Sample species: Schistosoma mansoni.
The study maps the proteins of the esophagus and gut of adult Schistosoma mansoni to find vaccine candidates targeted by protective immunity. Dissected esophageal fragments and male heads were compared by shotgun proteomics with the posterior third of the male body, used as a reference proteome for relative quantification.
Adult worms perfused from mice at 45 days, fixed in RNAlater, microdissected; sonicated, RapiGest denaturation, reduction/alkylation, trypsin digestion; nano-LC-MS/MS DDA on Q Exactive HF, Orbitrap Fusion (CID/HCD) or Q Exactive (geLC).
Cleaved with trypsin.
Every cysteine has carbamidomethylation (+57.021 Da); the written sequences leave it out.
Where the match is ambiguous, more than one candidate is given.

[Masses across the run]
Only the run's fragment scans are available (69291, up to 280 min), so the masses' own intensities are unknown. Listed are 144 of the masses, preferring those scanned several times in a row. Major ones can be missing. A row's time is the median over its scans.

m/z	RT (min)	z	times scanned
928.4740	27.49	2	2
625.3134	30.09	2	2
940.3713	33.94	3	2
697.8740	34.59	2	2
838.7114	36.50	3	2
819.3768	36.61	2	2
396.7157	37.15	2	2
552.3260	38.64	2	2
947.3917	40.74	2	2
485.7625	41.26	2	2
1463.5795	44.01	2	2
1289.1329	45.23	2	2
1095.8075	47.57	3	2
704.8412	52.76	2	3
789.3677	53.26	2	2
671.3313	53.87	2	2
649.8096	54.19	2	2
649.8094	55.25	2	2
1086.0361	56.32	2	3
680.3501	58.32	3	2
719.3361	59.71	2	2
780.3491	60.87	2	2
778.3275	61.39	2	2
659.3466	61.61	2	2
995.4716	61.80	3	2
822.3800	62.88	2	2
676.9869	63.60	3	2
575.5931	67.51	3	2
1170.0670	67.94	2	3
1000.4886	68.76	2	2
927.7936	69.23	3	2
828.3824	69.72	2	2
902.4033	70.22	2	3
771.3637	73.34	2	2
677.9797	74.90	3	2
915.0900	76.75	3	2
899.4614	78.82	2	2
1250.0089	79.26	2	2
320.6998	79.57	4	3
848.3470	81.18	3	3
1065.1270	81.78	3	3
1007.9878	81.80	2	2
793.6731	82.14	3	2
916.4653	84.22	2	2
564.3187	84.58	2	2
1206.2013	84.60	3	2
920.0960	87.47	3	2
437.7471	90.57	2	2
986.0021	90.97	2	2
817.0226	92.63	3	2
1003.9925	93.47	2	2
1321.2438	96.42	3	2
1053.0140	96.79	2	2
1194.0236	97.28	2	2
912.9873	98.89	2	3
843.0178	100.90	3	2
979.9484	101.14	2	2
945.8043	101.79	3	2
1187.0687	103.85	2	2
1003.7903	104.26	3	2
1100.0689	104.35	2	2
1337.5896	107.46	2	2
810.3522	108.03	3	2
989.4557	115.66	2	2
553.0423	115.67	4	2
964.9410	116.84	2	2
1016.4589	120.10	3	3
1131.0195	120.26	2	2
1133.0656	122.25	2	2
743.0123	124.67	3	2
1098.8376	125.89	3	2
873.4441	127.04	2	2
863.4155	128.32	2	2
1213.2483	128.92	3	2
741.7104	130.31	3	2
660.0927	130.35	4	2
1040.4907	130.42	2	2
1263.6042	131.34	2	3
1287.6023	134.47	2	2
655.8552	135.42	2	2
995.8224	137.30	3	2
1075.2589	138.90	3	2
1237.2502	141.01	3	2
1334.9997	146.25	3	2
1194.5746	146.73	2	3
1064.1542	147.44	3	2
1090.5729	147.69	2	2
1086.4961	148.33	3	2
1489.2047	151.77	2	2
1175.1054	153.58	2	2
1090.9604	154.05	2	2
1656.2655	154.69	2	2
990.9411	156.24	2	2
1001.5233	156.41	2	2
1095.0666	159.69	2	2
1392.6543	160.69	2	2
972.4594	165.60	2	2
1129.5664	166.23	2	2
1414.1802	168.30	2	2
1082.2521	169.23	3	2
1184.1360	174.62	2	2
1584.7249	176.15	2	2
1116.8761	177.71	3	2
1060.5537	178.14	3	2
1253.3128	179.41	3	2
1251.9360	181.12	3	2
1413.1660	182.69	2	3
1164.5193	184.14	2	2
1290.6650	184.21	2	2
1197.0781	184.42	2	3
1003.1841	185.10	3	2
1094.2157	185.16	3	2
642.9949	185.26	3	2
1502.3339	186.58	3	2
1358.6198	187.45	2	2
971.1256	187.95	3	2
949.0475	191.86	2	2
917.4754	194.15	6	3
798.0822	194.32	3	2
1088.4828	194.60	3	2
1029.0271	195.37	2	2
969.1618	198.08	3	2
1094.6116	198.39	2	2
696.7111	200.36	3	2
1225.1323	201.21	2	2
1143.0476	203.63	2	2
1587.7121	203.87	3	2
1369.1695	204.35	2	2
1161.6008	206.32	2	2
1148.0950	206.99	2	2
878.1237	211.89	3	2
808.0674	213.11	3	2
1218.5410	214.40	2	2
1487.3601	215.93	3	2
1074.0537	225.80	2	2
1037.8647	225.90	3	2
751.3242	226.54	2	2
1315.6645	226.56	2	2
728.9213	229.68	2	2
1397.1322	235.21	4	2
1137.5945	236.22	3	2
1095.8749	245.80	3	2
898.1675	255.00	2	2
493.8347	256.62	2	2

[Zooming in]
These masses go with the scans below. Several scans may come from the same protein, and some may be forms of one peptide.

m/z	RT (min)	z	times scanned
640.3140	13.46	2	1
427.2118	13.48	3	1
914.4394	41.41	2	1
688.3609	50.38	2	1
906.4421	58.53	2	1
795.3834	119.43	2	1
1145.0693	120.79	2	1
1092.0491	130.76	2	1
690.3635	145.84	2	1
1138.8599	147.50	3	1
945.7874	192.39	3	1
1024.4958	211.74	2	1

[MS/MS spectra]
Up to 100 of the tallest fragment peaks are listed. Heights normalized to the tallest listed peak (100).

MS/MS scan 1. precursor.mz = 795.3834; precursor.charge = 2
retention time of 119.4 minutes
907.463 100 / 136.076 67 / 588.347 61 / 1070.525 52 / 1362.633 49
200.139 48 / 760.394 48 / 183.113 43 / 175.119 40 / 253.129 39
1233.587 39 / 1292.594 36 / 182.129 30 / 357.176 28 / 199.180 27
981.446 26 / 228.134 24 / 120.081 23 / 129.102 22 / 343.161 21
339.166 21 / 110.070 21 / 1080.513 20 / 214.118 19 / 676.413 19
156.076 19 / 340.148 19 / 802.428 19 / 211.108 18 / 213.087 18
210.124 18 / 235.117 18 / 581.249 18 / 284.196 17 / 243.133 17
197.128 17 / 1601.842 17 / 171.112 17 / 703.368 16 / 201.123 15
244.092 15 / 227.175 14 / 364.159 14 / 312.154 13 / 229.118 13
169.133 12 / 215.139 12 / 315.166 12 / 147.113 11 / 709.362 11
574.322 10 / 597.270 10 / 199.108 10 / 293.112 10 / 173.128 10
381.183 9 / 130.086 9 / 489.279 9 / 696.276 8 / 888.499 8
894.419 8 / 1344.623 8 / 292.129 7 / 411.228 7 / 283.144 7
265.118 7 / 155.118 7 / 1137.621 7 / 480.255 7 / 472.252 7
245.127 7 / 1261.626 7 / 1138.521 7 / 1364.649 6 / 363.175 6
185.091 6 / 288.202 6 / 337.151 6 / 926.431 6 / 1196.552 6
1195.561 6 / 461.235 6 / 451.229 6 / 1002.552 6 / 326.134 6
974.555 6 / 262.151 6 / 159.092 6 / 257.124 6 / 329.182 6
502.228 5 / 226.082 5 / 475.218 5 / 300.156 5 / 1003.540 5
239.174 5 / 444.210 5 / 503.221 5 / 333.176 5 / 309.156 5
Suggested sequence: QVEYYFGDVNLSR (99%)
Peak annotations: 175.12 = y1, 262.15 = y2, 489.28 = y4, 588.35 = y5, 703.37 = y6, 760.39 = y7, 907.46 = y8, 1070.53 = y9, 1233.59 = y10, 1362.63 = y11, 228.13 = b2, 357.18 = b3, 245.13 = y2-17, 472.25 = y4-17, 1344.62 = y11-18, 210.12 = b2-18, 211.11 = b2-17, 339.17 = b3-18, 340.15 = b3-17, 502.23 = b4-18, 200.14 = a2, 329.18 = a3, 173.13 = LS-28 internal, 183.11 = LS-18 internal, 201.12 = LS internal, 214.12 = VN internal, 229.12 = VE internal, 265.12 = EY-28 internal, 293.11 = EY internal, 315.17 = NLS internal, 120.08 = immonium F, 136.08 = immonium Y

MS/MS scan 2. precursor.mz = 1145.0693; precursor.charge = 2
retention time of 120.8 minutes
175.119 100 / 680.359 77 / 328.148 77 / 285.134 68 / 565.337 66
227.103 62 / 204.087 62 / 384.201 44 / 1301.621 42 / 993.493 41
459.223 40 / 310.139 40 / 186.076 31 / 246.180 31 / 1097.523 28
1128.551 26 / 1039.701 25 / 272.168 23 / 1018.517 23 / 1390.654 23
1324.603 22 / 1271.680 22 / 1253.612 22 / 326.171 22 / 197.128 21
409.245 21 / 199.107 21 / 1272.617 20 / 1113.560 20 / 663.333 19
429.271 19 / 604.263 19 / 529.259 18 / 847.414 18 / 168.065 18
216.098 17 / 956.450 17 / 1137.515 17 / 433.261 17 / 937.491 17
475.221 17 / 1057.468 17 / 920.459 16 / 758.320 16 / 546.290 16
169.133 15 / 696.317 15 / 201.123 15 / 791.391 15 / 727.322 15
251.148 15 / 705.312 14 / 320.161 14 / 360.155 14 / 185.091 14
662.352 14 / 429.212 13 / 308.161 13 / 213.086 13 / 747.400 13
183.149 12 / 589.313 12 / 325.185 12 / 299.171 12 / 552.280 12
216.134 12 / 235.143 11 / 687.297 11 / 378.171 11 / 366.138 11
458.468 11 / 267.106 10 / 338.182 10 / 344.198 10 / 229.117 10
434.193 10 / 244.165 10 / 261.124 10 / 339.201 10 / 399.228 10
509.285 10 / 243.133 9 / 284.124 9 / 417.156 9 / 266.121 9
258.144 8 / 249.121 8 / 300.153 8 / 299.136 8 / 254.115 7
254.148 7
Suggested sequence: VPETFETALNSYKEN[+0.9840]GVYVK (75%); else other (25%)
Peak annotations: 246.18 = y2, 409.25 = y3, 565.34 = y5, 680.36 = y6, 937.49 = y8, 1301.62 = y11, 197.13 = b2, 326.17 = b3, 663.33 = y6-17, 791.39 = y7-18, 920.46 = y8-17, 308.16 = b3-18, 169.13 = a2

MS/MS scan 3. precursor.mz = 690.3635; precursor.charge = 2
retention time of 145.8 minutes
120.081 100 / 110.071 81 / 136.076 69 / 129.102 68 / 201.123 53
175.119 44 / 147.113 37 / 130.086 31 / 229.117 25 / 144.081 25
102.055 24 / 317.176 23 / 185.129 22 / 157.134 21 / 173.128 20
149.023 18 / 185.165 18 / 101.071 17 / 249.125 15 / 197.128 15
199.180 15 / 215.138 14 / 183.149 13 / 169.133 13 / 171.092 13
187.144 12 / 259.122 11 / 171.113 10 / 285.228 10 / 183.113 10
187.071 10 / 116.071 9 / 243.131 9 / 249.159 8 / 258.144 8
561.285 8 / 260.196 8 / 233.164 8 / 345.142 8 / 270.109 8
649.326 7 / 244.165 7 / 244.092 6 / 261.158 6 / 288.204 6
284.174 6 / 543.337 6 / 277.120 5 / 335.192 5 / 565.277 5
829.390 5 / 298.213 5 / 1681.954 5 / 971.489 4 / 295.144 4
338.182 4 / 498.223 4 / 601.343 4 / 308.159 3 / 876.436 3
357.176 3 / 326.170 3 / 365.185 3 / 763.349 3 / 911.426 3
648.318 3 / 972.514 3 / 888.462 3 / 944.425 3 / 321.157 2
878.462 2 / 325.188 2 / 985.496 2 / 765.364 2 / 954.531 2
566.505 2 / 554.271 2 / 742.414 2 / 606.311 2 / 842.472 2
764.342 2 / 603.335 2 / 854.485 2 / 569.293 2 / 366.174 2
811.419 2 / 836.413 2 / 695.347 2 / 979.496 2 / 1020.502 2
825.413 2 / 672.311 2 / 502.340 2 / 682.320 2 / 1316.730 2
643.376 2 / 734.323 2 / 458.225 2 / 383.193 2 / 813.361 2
Suggested sequence: no reliable match

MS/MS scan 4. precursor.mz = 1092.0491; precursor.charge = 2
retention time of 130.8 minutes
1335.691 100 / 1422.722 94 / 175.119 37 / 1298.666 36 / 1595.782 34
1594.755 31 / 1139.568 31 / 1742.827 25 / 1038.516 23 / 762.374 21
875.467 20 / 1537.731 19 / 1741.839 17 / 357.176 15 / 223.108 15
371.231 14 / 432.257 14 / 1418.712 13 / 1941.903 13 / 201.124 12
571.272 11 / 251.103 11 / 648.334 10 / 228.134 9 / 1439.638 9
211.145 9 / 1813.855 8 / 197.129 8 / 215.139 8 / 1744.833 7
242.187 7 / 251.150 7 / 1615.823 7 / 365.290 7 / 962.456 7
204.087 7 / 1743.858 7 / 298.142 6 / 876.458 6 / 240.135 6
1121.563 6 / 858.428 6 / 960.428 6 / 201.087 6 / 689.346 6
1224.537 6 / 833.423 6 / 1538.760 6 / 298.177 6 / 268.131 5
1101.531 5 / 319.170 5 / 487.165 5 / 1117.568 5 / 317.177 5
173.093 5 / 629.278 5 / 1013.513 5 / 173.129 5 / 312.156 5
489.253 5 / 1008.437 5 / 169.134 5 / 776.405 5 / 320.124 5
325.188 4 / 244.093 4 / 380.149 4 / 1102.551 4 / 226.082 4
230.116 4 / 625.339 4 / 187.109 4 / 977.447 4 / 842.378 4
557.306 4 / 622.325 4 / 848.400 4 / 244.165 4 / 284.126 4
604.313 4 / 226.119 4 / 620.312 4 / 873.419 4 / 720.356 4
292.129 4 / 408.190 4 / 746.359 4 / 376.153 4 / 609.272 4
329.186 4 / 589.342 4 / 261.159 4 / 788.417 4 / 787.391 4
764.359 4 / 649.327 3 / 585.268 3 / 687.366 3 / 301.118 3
Suggested sequence: LKEAFGDSPVTYLNSELSGR (99%)
Peak annotations: 175.12 = y1, 319.17 = y3, 432.26 = y4, 648.33 = y6, 762.37 = y7, 875.47 = y8, 1038.52 = y9, 1139.57 = y10, 1335.69 = y12, 1422.72 = y13, 1537.73 = y14, 1594.76 = y15, 1741.84 = y16, 1941.90 = y18, 242.19 = b2, 371.23 = b3, 589.34 = b5, 848.40 = b8, 858.43 = y8-17, 1121.56 = y10-18, 962.46 = y18-18^2, 169.13 = PV-28 internal, 173.09 = EA-28 internal, 173.13 = VT-28 internal, 197.13 = PV internal, 201.09 = EA internal, 201.12 = VT internal, 228.13 = LN internal, 298.18 = PVT internal, 320.12 = FGD internal, 1742.83 = y16 isotope

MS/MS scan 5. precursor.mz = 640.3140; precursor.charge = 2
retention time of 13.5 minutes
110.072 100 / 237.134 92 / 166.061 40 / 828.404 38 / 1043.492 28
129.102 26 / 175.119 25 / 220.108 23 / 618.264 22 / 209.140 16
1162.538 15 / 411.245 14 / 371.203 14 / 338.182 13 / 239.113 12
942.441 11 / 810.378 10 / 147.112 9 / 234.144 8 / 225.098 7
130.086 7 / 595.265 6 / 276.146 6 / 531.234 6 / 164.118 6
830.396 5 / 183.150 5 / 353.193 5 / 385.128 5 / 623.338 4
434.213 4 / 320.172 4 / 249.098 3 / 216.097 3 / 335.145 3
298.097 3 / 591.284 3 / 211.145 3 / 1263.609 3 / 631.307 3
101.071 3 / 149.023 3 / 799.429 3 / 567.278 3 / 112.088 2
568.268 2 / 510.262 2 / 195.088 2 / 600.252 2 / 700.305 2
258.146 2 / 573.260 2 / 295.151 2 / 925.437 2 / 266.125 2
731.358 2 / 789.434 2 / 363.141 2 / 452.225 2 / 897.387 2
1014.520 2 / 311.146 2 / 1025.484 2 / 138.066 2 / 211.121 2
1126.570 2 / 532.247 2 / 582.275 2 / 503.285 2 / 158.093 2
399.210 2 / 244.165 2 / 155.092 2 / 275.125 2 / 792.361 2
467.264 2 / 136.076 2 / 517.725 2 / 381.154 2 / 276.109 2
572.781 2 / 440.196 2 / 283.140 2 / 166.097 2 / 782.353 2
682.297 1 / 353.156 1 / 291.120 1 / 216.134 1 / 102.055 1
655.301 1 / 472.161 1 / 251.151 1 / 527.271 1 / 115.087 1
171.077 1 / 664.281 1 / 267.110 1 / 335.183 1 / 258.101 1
Suggested sequence: VHTNPISCHSK (99%)
Peak annotations: 147.11 = y1, 234.14 = y2, 371.20 = y3, 531.23 = y4, 618.26 = y5, 828.40 = y7, 942.44 = y8, 1043.49 = y9, 237.13 = b2, 338.18 = b3, 452.23 = b4, 129.10 = y1-18, 130.09 = y1-17, 216.13 = y2-18, 353.19 = y3-18, 600.25 = y5-18, 1025.48 = y9-18, 1162.54 = y10-18, 320.17 = b3-18, 434.21 = b4-18, 532.25 = b5-17, 209.14 = a2, 631.31 = parent-18^2, 183.15 = PI-28 internal, 211.15 = PI internal, 216.10 = TN internal, 225.10 = HS internal, 239.11 = HT internal, 298.10 = CH internal, 335.15 = HTN-18 internal, 353.16 = HTN internal, 385.13 = SCH internal, 472.16 = SCHS internal, 595.27 = PISCH internal, 682.30 = PISCHS internal, 110.07 = immonium H

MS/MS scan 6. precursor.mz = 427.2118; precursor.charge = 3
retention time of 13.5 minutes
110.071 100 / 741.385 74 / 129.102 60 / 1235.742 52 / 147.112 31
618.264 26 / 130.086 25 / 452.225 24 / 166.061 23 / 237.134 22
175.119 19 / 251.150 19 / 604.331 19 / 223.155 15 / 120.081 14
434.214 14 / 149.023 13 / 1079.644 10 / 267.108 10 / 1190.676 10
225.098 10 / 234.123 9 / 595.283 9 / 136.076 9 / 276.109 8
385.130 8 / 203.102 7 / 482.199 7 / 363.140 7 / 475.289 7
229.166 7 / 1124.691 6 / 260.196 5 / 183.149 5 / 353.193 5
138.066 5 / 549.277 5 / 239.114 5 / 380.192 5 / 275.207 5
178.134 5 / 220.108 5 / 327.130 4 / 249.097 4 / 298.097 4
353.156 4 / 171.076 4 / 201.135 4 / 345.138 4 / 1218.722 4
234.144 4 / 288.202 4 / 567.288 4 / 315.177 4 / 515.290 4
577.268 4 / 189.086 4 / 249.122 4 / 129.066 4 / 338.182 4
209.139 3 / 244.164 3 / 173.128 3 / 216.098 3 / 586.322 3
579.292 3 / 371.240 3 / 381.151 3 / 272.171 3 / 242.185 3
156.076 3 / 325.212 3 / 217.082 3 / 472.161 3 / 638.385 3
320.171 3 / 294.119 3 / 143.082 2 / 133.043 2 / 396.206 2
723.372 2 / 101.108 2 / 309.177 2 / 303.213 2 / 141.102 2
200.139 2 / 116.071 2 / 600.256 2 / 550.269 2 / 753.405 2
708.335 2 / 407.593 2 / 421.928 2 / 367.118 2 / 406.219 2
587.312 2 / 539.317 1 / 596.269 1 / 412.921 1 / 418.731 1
Same neutral mass as scan 5, at another charge and at about the same time. The peaks in common include that scan's b2, b3, b4, y1, y2 and y5.
Suggested sequence: VHTNPISCHSK (99%)
Peak annotations: 147.11 = y1, 234.14 = y2, 618.26 = y5, 237.13 = b2, 338.18 = b3, 452.23 = b4, 549.28 = b5, 129.10 = y1-18, 130.09 = y1-17, 353.19 = y3-18, 600.26 = y5-18, 320.17 = b3-18, 434.21 = b4-18, 209.14 = a2, 353.16 = HTN internal, 367.12 = SCH-18 internal, 385.13 = SCH internal, 472.16 = SCHS internal, 101.11 = immonium K, 110.07 = immonium H, 133.04 = immonium C(cam)

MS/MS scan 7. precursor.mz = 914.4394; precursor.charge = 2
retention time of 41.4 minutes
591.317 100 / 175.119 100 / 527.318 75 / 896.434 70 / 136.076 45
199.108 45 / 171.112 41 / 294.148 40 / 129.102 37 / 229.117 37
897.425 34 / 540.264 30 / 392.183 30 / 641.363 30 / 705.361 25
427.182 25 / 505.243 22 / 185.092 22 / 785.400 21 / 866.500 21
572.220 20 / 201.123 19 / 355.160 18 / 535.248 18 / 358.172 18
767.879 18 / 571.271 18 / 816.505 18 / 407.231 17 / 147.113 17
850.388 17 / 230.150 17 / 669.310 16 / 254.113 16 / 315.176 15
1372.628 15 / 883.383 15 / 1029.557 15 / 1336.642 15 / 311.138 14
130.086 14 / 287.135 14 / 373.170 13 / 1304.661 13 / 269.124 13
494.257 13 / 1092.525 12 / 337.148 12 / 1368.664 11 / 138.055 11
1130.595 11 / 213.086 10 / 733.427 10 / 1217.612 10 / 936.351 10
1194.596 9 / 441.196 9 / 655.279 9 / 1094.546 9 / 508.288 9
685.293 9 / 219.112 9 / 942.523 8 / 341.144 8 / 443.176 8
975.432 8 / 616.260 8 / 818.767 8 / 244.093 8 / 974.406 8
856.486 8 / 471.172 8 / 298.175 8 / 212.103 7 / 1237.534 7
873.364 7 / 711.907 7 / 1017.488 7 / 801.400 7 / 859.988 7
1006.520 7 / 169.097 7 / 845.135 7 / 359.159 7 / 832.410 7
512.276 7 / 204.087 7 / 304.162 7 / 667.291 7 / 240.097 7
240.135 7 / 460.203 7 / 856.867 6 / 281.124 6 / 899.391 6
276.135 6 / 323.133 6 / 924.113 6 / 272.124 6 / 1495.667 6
Suggested sequence: TPSSSSSTSSTINPSIM[+15.9949]K (99%)
Peak annotations: 147.11 = y1, 294.15 = y2, 407.23 = y3, 494.26 = y4, 591.32 = y5, 705.36 = y6, 1006.52 = y9, 1194.60 = y11, 1368.66 = y13, 199.11 = b2, 373.17 = b4, 460.20 = b5, 129.10 = y1-18, 130.09 = y1-17, 230.15 = y2-64, 276.14 = y2-18, 527.32 = y5-64, 641.36 = y6-64, 942.52 = y9-64, 1029.56 = y10-64, 1130.60 = y11-64, 1304.66 = y13-64, 355.16 = b4-18, 616.26 = b7-18, 171.11 = a2, 254.11 = PSS-18 internal, 272.12 = PSS internal, 298.18 = PSI internal

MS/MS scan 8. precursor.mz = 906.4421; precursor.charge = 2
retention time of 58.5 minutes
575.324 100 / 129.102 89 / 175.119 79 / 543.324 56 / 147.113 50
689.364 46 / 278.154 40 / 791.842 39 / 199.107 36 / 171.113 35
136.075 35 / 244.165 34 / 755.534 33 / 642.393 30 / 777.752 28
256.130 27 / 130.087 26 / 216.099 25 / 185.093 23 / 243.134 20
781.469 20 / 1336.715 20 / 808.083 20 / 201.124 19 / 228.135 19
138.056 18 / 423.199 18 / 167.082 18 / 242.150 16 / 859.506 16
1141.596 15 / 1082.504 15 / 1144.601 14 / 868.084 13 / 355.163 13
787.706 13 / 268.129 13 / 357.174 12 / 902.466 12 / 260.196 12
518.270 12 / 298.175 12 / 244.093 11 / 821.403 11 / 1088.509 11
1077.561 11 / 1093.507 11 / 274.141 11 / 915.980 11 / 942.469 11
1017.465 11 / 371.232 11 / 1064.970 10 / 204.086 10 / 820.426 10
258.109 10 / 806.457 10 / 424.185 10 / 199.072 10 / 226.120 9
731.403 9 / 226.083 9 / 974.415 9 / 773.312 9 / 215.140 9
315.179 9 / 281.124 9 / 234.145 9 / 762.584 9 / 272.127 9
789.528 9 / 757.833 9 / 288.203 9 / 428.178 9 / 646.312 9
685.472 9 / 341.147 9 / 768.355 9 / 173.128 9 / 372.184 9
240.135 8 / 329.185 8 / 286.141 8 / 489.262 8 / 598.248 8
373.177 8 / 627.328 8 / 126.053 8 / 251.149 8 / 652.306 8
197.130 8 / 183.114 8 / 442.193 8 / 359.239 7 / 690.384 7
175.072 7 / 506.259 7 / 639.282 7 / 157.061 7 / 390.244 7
Against scan 7, this peptide measures about 15.99 Da lighter. The peaks in common include that scan's b2, b4 and y1. Moved by the same mass: scan 7's y2 to 278.15, y5 to 575.32, y6 to 689.36.
Suggested sequence: TPSSSSSTSSTINPSIMK (90%)
Peak annotations: 147.11 = y1, 278.15 = y2, 575.32 = y5, 689.36 = y6, 1077.56 = y10, 199.11 = b2, 286.14 = b3, 373.18 = b4, 129.10 = y1-18, 130.09 = y1-17, 268.13 = b3-18, 355.16 = b4-18, 442.19 = b5-18, 171.11 = a2, 272.13 = PSS internal, 298.18 = PSI internal, 329.19 = TIN internal

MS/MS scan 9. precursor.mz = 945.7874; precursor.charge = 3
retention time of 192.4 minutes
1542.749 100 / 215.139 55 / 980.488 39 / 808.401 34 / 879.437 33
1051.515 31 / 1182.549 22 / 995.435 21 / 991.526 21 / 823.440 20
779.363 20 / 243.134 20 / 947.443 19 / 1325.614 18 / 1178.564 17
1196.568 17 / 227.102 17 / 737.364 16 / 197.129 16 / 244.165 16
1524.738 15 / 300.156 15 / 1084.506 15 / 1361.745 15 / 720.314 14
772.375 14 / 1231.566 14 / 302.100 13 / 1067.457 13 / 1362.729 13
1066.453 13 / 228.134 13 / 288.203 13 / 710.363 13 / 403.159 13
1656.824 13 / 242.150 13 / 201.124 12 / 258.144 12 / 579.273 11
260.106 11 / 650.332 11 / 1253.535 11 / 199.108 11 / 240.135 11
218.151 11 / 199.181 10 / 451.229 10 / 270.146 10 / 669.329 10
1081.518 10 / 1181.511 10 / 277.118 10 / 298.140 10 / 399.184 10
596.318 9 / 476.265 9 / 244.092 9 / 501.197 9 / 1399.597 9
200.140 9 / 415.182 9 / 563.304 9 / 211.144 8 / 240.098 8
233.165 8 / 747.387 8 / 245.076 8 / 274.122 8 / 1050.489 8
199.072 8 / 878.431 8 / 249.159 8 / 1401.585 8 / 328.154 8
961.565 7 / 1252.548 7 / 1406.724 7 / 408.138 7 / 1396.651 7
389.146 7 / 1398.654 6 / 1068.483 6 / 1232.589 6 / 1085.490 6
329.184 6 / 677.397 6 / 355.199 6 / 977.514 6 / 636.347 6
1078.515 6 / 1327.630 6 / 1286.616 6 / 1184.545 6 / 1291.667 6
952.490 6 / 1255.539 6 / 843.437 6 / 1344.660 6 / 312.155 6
Suggested sequence: TIIGEDYECVIPTLFHNIEEDEAK (90%)
Peak annotations: 218.15 = y2, 720.31 = y6, 947.44 = y8, 1084.51 = y9, 1231.57 = y10, 1344.66 = y11, 1542.75 = y13, 215.14 = b2, 200.14 = y2-18, 201.12 = y2-17, 329.18 = y3-18, 1067.46 = y9-17, 1327.63 = y11-17, 1524.74 = y13-18, 197.13 = b2-18, 1178.56 = b20-18^2, 300.16 = IGE internal, 302.10 = GED internal, 399.18 = FHN internal

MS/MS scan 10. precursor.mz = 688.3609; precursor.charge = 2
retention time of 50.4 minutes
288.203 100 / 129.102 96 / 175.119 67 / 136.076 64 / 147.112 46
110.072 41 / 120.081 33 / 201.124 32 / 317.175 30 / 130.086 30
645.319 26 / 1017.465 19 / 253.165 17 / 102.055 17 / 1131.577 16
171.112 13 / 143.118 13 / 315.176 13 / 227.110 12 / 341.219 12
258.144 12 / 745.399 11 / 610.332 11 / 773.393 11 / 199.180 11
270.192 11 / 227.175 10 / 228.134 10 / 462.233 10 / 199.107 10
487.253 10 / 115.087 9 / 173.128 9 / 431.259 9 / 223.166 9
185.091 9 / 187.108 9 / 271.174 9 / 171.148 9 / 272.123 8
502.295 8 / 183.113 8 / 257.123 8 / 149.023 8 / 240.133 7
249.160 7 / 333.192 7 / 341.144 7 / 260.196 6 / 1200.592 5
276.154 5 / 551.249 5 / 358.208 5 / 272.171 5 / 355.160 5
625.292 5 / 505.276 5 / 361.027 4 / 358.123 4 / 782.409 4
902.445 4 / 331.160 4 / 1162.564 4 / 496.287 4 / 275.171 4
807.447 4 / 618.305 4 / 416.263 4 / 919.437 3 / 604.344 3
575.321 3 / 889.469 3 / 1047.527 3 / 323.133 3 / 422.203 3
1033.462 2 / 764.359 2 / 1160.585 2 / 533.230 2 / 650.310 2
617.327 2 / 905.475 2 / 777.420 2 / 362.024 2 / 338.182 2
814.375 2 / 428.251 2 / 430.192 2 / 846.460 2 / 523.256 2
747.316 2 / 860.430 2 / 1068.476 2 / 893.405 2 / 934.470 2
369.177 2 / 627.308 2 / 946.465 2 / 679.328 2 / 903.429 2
Suggested sequence: SRPEQAIVFGDR isolated at M+1 (40%); else other (60%)
Peak annotations: 175.12 = y1, 777.42 = y7, 905.48 = y8, 1131.58 = y10, 782.41 = b7, 1200.59 = b11, 227.11 = b2-17, 102.06 = immonium E, 120.08 = immonium F

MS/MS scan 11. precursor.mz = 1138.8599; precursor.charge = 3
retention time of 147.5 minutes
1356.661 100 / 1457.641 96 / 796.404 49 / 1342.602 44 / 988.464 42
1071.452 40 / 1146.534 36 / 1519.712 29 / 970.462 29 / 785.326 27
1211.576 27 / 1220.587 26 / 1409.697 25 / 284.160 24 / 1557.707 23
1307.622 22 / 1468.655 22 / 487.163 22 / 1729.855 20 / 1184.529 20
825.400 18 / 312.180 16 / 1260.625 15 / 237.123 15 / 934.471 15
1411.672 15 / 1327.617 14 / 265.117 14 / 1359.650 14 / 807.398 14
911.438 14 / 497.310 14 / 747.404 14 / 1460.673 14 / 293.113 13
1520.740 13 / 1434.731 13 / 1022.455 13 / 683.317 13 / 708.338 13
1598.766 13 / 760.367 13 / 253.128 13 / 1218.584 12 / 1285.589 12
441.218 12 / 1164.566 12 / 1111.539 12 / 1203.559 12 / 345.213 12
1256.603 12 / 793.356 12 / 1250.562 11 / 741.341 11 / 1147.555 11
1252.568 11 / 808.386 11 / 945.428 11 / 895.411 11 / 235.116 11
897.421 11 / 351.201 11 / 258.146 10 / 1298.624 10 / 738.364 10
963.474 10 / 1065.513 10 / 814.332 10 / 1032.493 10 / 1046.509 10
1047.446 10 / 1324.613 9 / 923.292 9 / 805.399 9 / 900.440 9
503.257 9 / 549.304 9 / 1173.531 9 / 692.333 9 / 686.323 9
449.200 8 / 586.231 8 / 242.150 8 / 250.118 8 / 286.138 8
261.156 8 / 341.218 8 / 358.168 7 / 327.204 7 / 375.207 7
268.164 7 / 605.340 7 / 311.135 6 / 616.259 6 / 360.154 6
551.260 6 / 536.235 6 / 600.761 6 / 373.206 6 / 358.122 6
Suggested sequence: TVTLGEHSYPYYGINYVDGTLCDLNQEHR (99%)
Peak annotations: 312.18 = y2, 441.22 = y3, 683.32 = y5, 796.40 = y6, 911.44 = y7, 1071.45 = y8, 536.24 = y8^2, 1184.53 = y9, 1285.59 = y10, 1342.60 = y11, 1457.64 = y12, 738.36 = b7, 825.40 = b8, 988.46 = b9, 1411.67 = b12, 1468.66 = b13, 1065.51 = b19^2, 1252.57 = b22^2, 551.26 = y4-18, 1324.61 = y11-18, 284.16 = b3-18, 807.40 = b8-18, 970.46 = b9-18

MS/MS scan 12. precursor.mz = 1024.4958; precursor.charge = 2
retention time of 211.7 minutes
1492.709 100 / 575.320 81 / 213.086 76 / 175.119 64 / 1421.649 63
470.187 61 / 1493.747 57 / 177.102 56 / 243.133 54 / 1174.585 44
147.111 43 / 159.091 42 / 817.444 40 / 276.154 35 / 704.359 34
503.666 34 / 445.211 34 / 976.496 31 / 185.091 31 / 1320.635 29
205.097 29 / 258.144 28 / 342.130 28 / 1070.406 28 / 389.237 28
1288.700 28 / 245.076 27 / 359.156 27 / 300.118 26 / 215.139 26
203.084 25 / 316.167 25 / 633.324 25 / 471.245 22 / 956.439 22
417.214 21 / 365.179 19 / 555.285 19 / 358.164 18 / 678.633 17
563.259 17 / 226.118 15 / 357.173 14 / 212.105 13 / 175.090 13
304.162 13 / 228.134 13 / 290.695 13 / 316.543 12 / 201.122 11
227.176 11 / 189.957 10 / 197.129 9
Suggested sequence: GFSPDEQLDEIIEWLEK (99%)
Peak annotations: 147.11 = y1, 276.15 = y2, 389.24 = y3, 575.32 = y4, 704.36 = y5, 817.44 = y6, 1174.59 = y9, 205.10 = b2, 258.14 = y2-18, 177.10 = a2, 300.12 = SPD internal, 342.13 = PDE internal, 357.17 = QLD internal, 470.19 = PDEQ internal, 471.25 = LDEI internal, 159.09 = immonium W

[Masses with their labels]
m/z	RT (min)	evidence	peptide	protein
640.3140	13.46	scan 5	VHTNPISCHSK	Endoplasmic reticulum lectin 1 (A0A5K4EQW6)
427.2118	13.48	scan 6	VHTNPISCHSK	Endoplasmic reticulum lectin 1 (A0A5K4EQW6)
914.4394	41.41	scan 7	TPSSSSSTSSTINPSIM[+15.9949]K	Endoplasmic reticulum lectin 1 (A0A5K4EQW6)
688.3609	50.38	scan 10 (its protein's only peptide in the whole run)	SRPEQAIVFGDR isolated at M+1 (only a guess)	MANSC domain-containing protein (A0A3Q0KNP0), if the peptide is right (rests on one peptide)
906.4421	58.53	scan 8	TPSSSSSTSSTINPSIMK	Endoplasmic reticulum lectin 1 (A0A5K4EQW6)
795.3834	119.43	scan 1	QVEYYFGDVNLSR	Lupus la ribonucleoprotein, putative (C4QIH2)
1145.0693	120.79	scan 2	VPETFETALNSYKEN[+0.9840]GVYVK (uncertain)	Lupus la ribonucleoprotein, putative (C4QIH2), if the peptide is right
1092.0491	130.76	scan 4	LKEAFGDSPVTYLNSELSGR	Lupus la ribonucleoprotein, putative (C4QIH2)
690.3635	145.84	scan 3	not assigned	-
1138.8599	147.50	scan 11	TVTLGEHSYPYYGINYVDGTLCDLNQEHR	Endoplasmic reticulum lectin 1 (A0A5K4EQW6)
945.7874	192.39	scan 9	TIIGEDYECVIPTLFHNIEEDEAK	Endoplasmic reticulum lectin 1 (A0A5K4EQW6)
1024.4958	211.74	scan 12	GFSPDEQLDEIIEWLEK	Lupus la ribonucleoprotein, putative (C4QIH2)

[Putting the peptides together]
- Scans 1, 4 and 12: 3 peptides of Lupus la ribonucleoprotein, putative (C4QIH2). These scans cover residues 14-26, 109-125 and 310-329 of its 372 residues. Scan 2 may belong here too.
- Scans 5, 6, 7, 8, 9 and 11: 4 peptides of Endoplasmic reticulum lectin 1 (A0A5K4EQW6). These scans cover residues 57-80, 160-188, 235-245 and 352-369 of its 522 residues.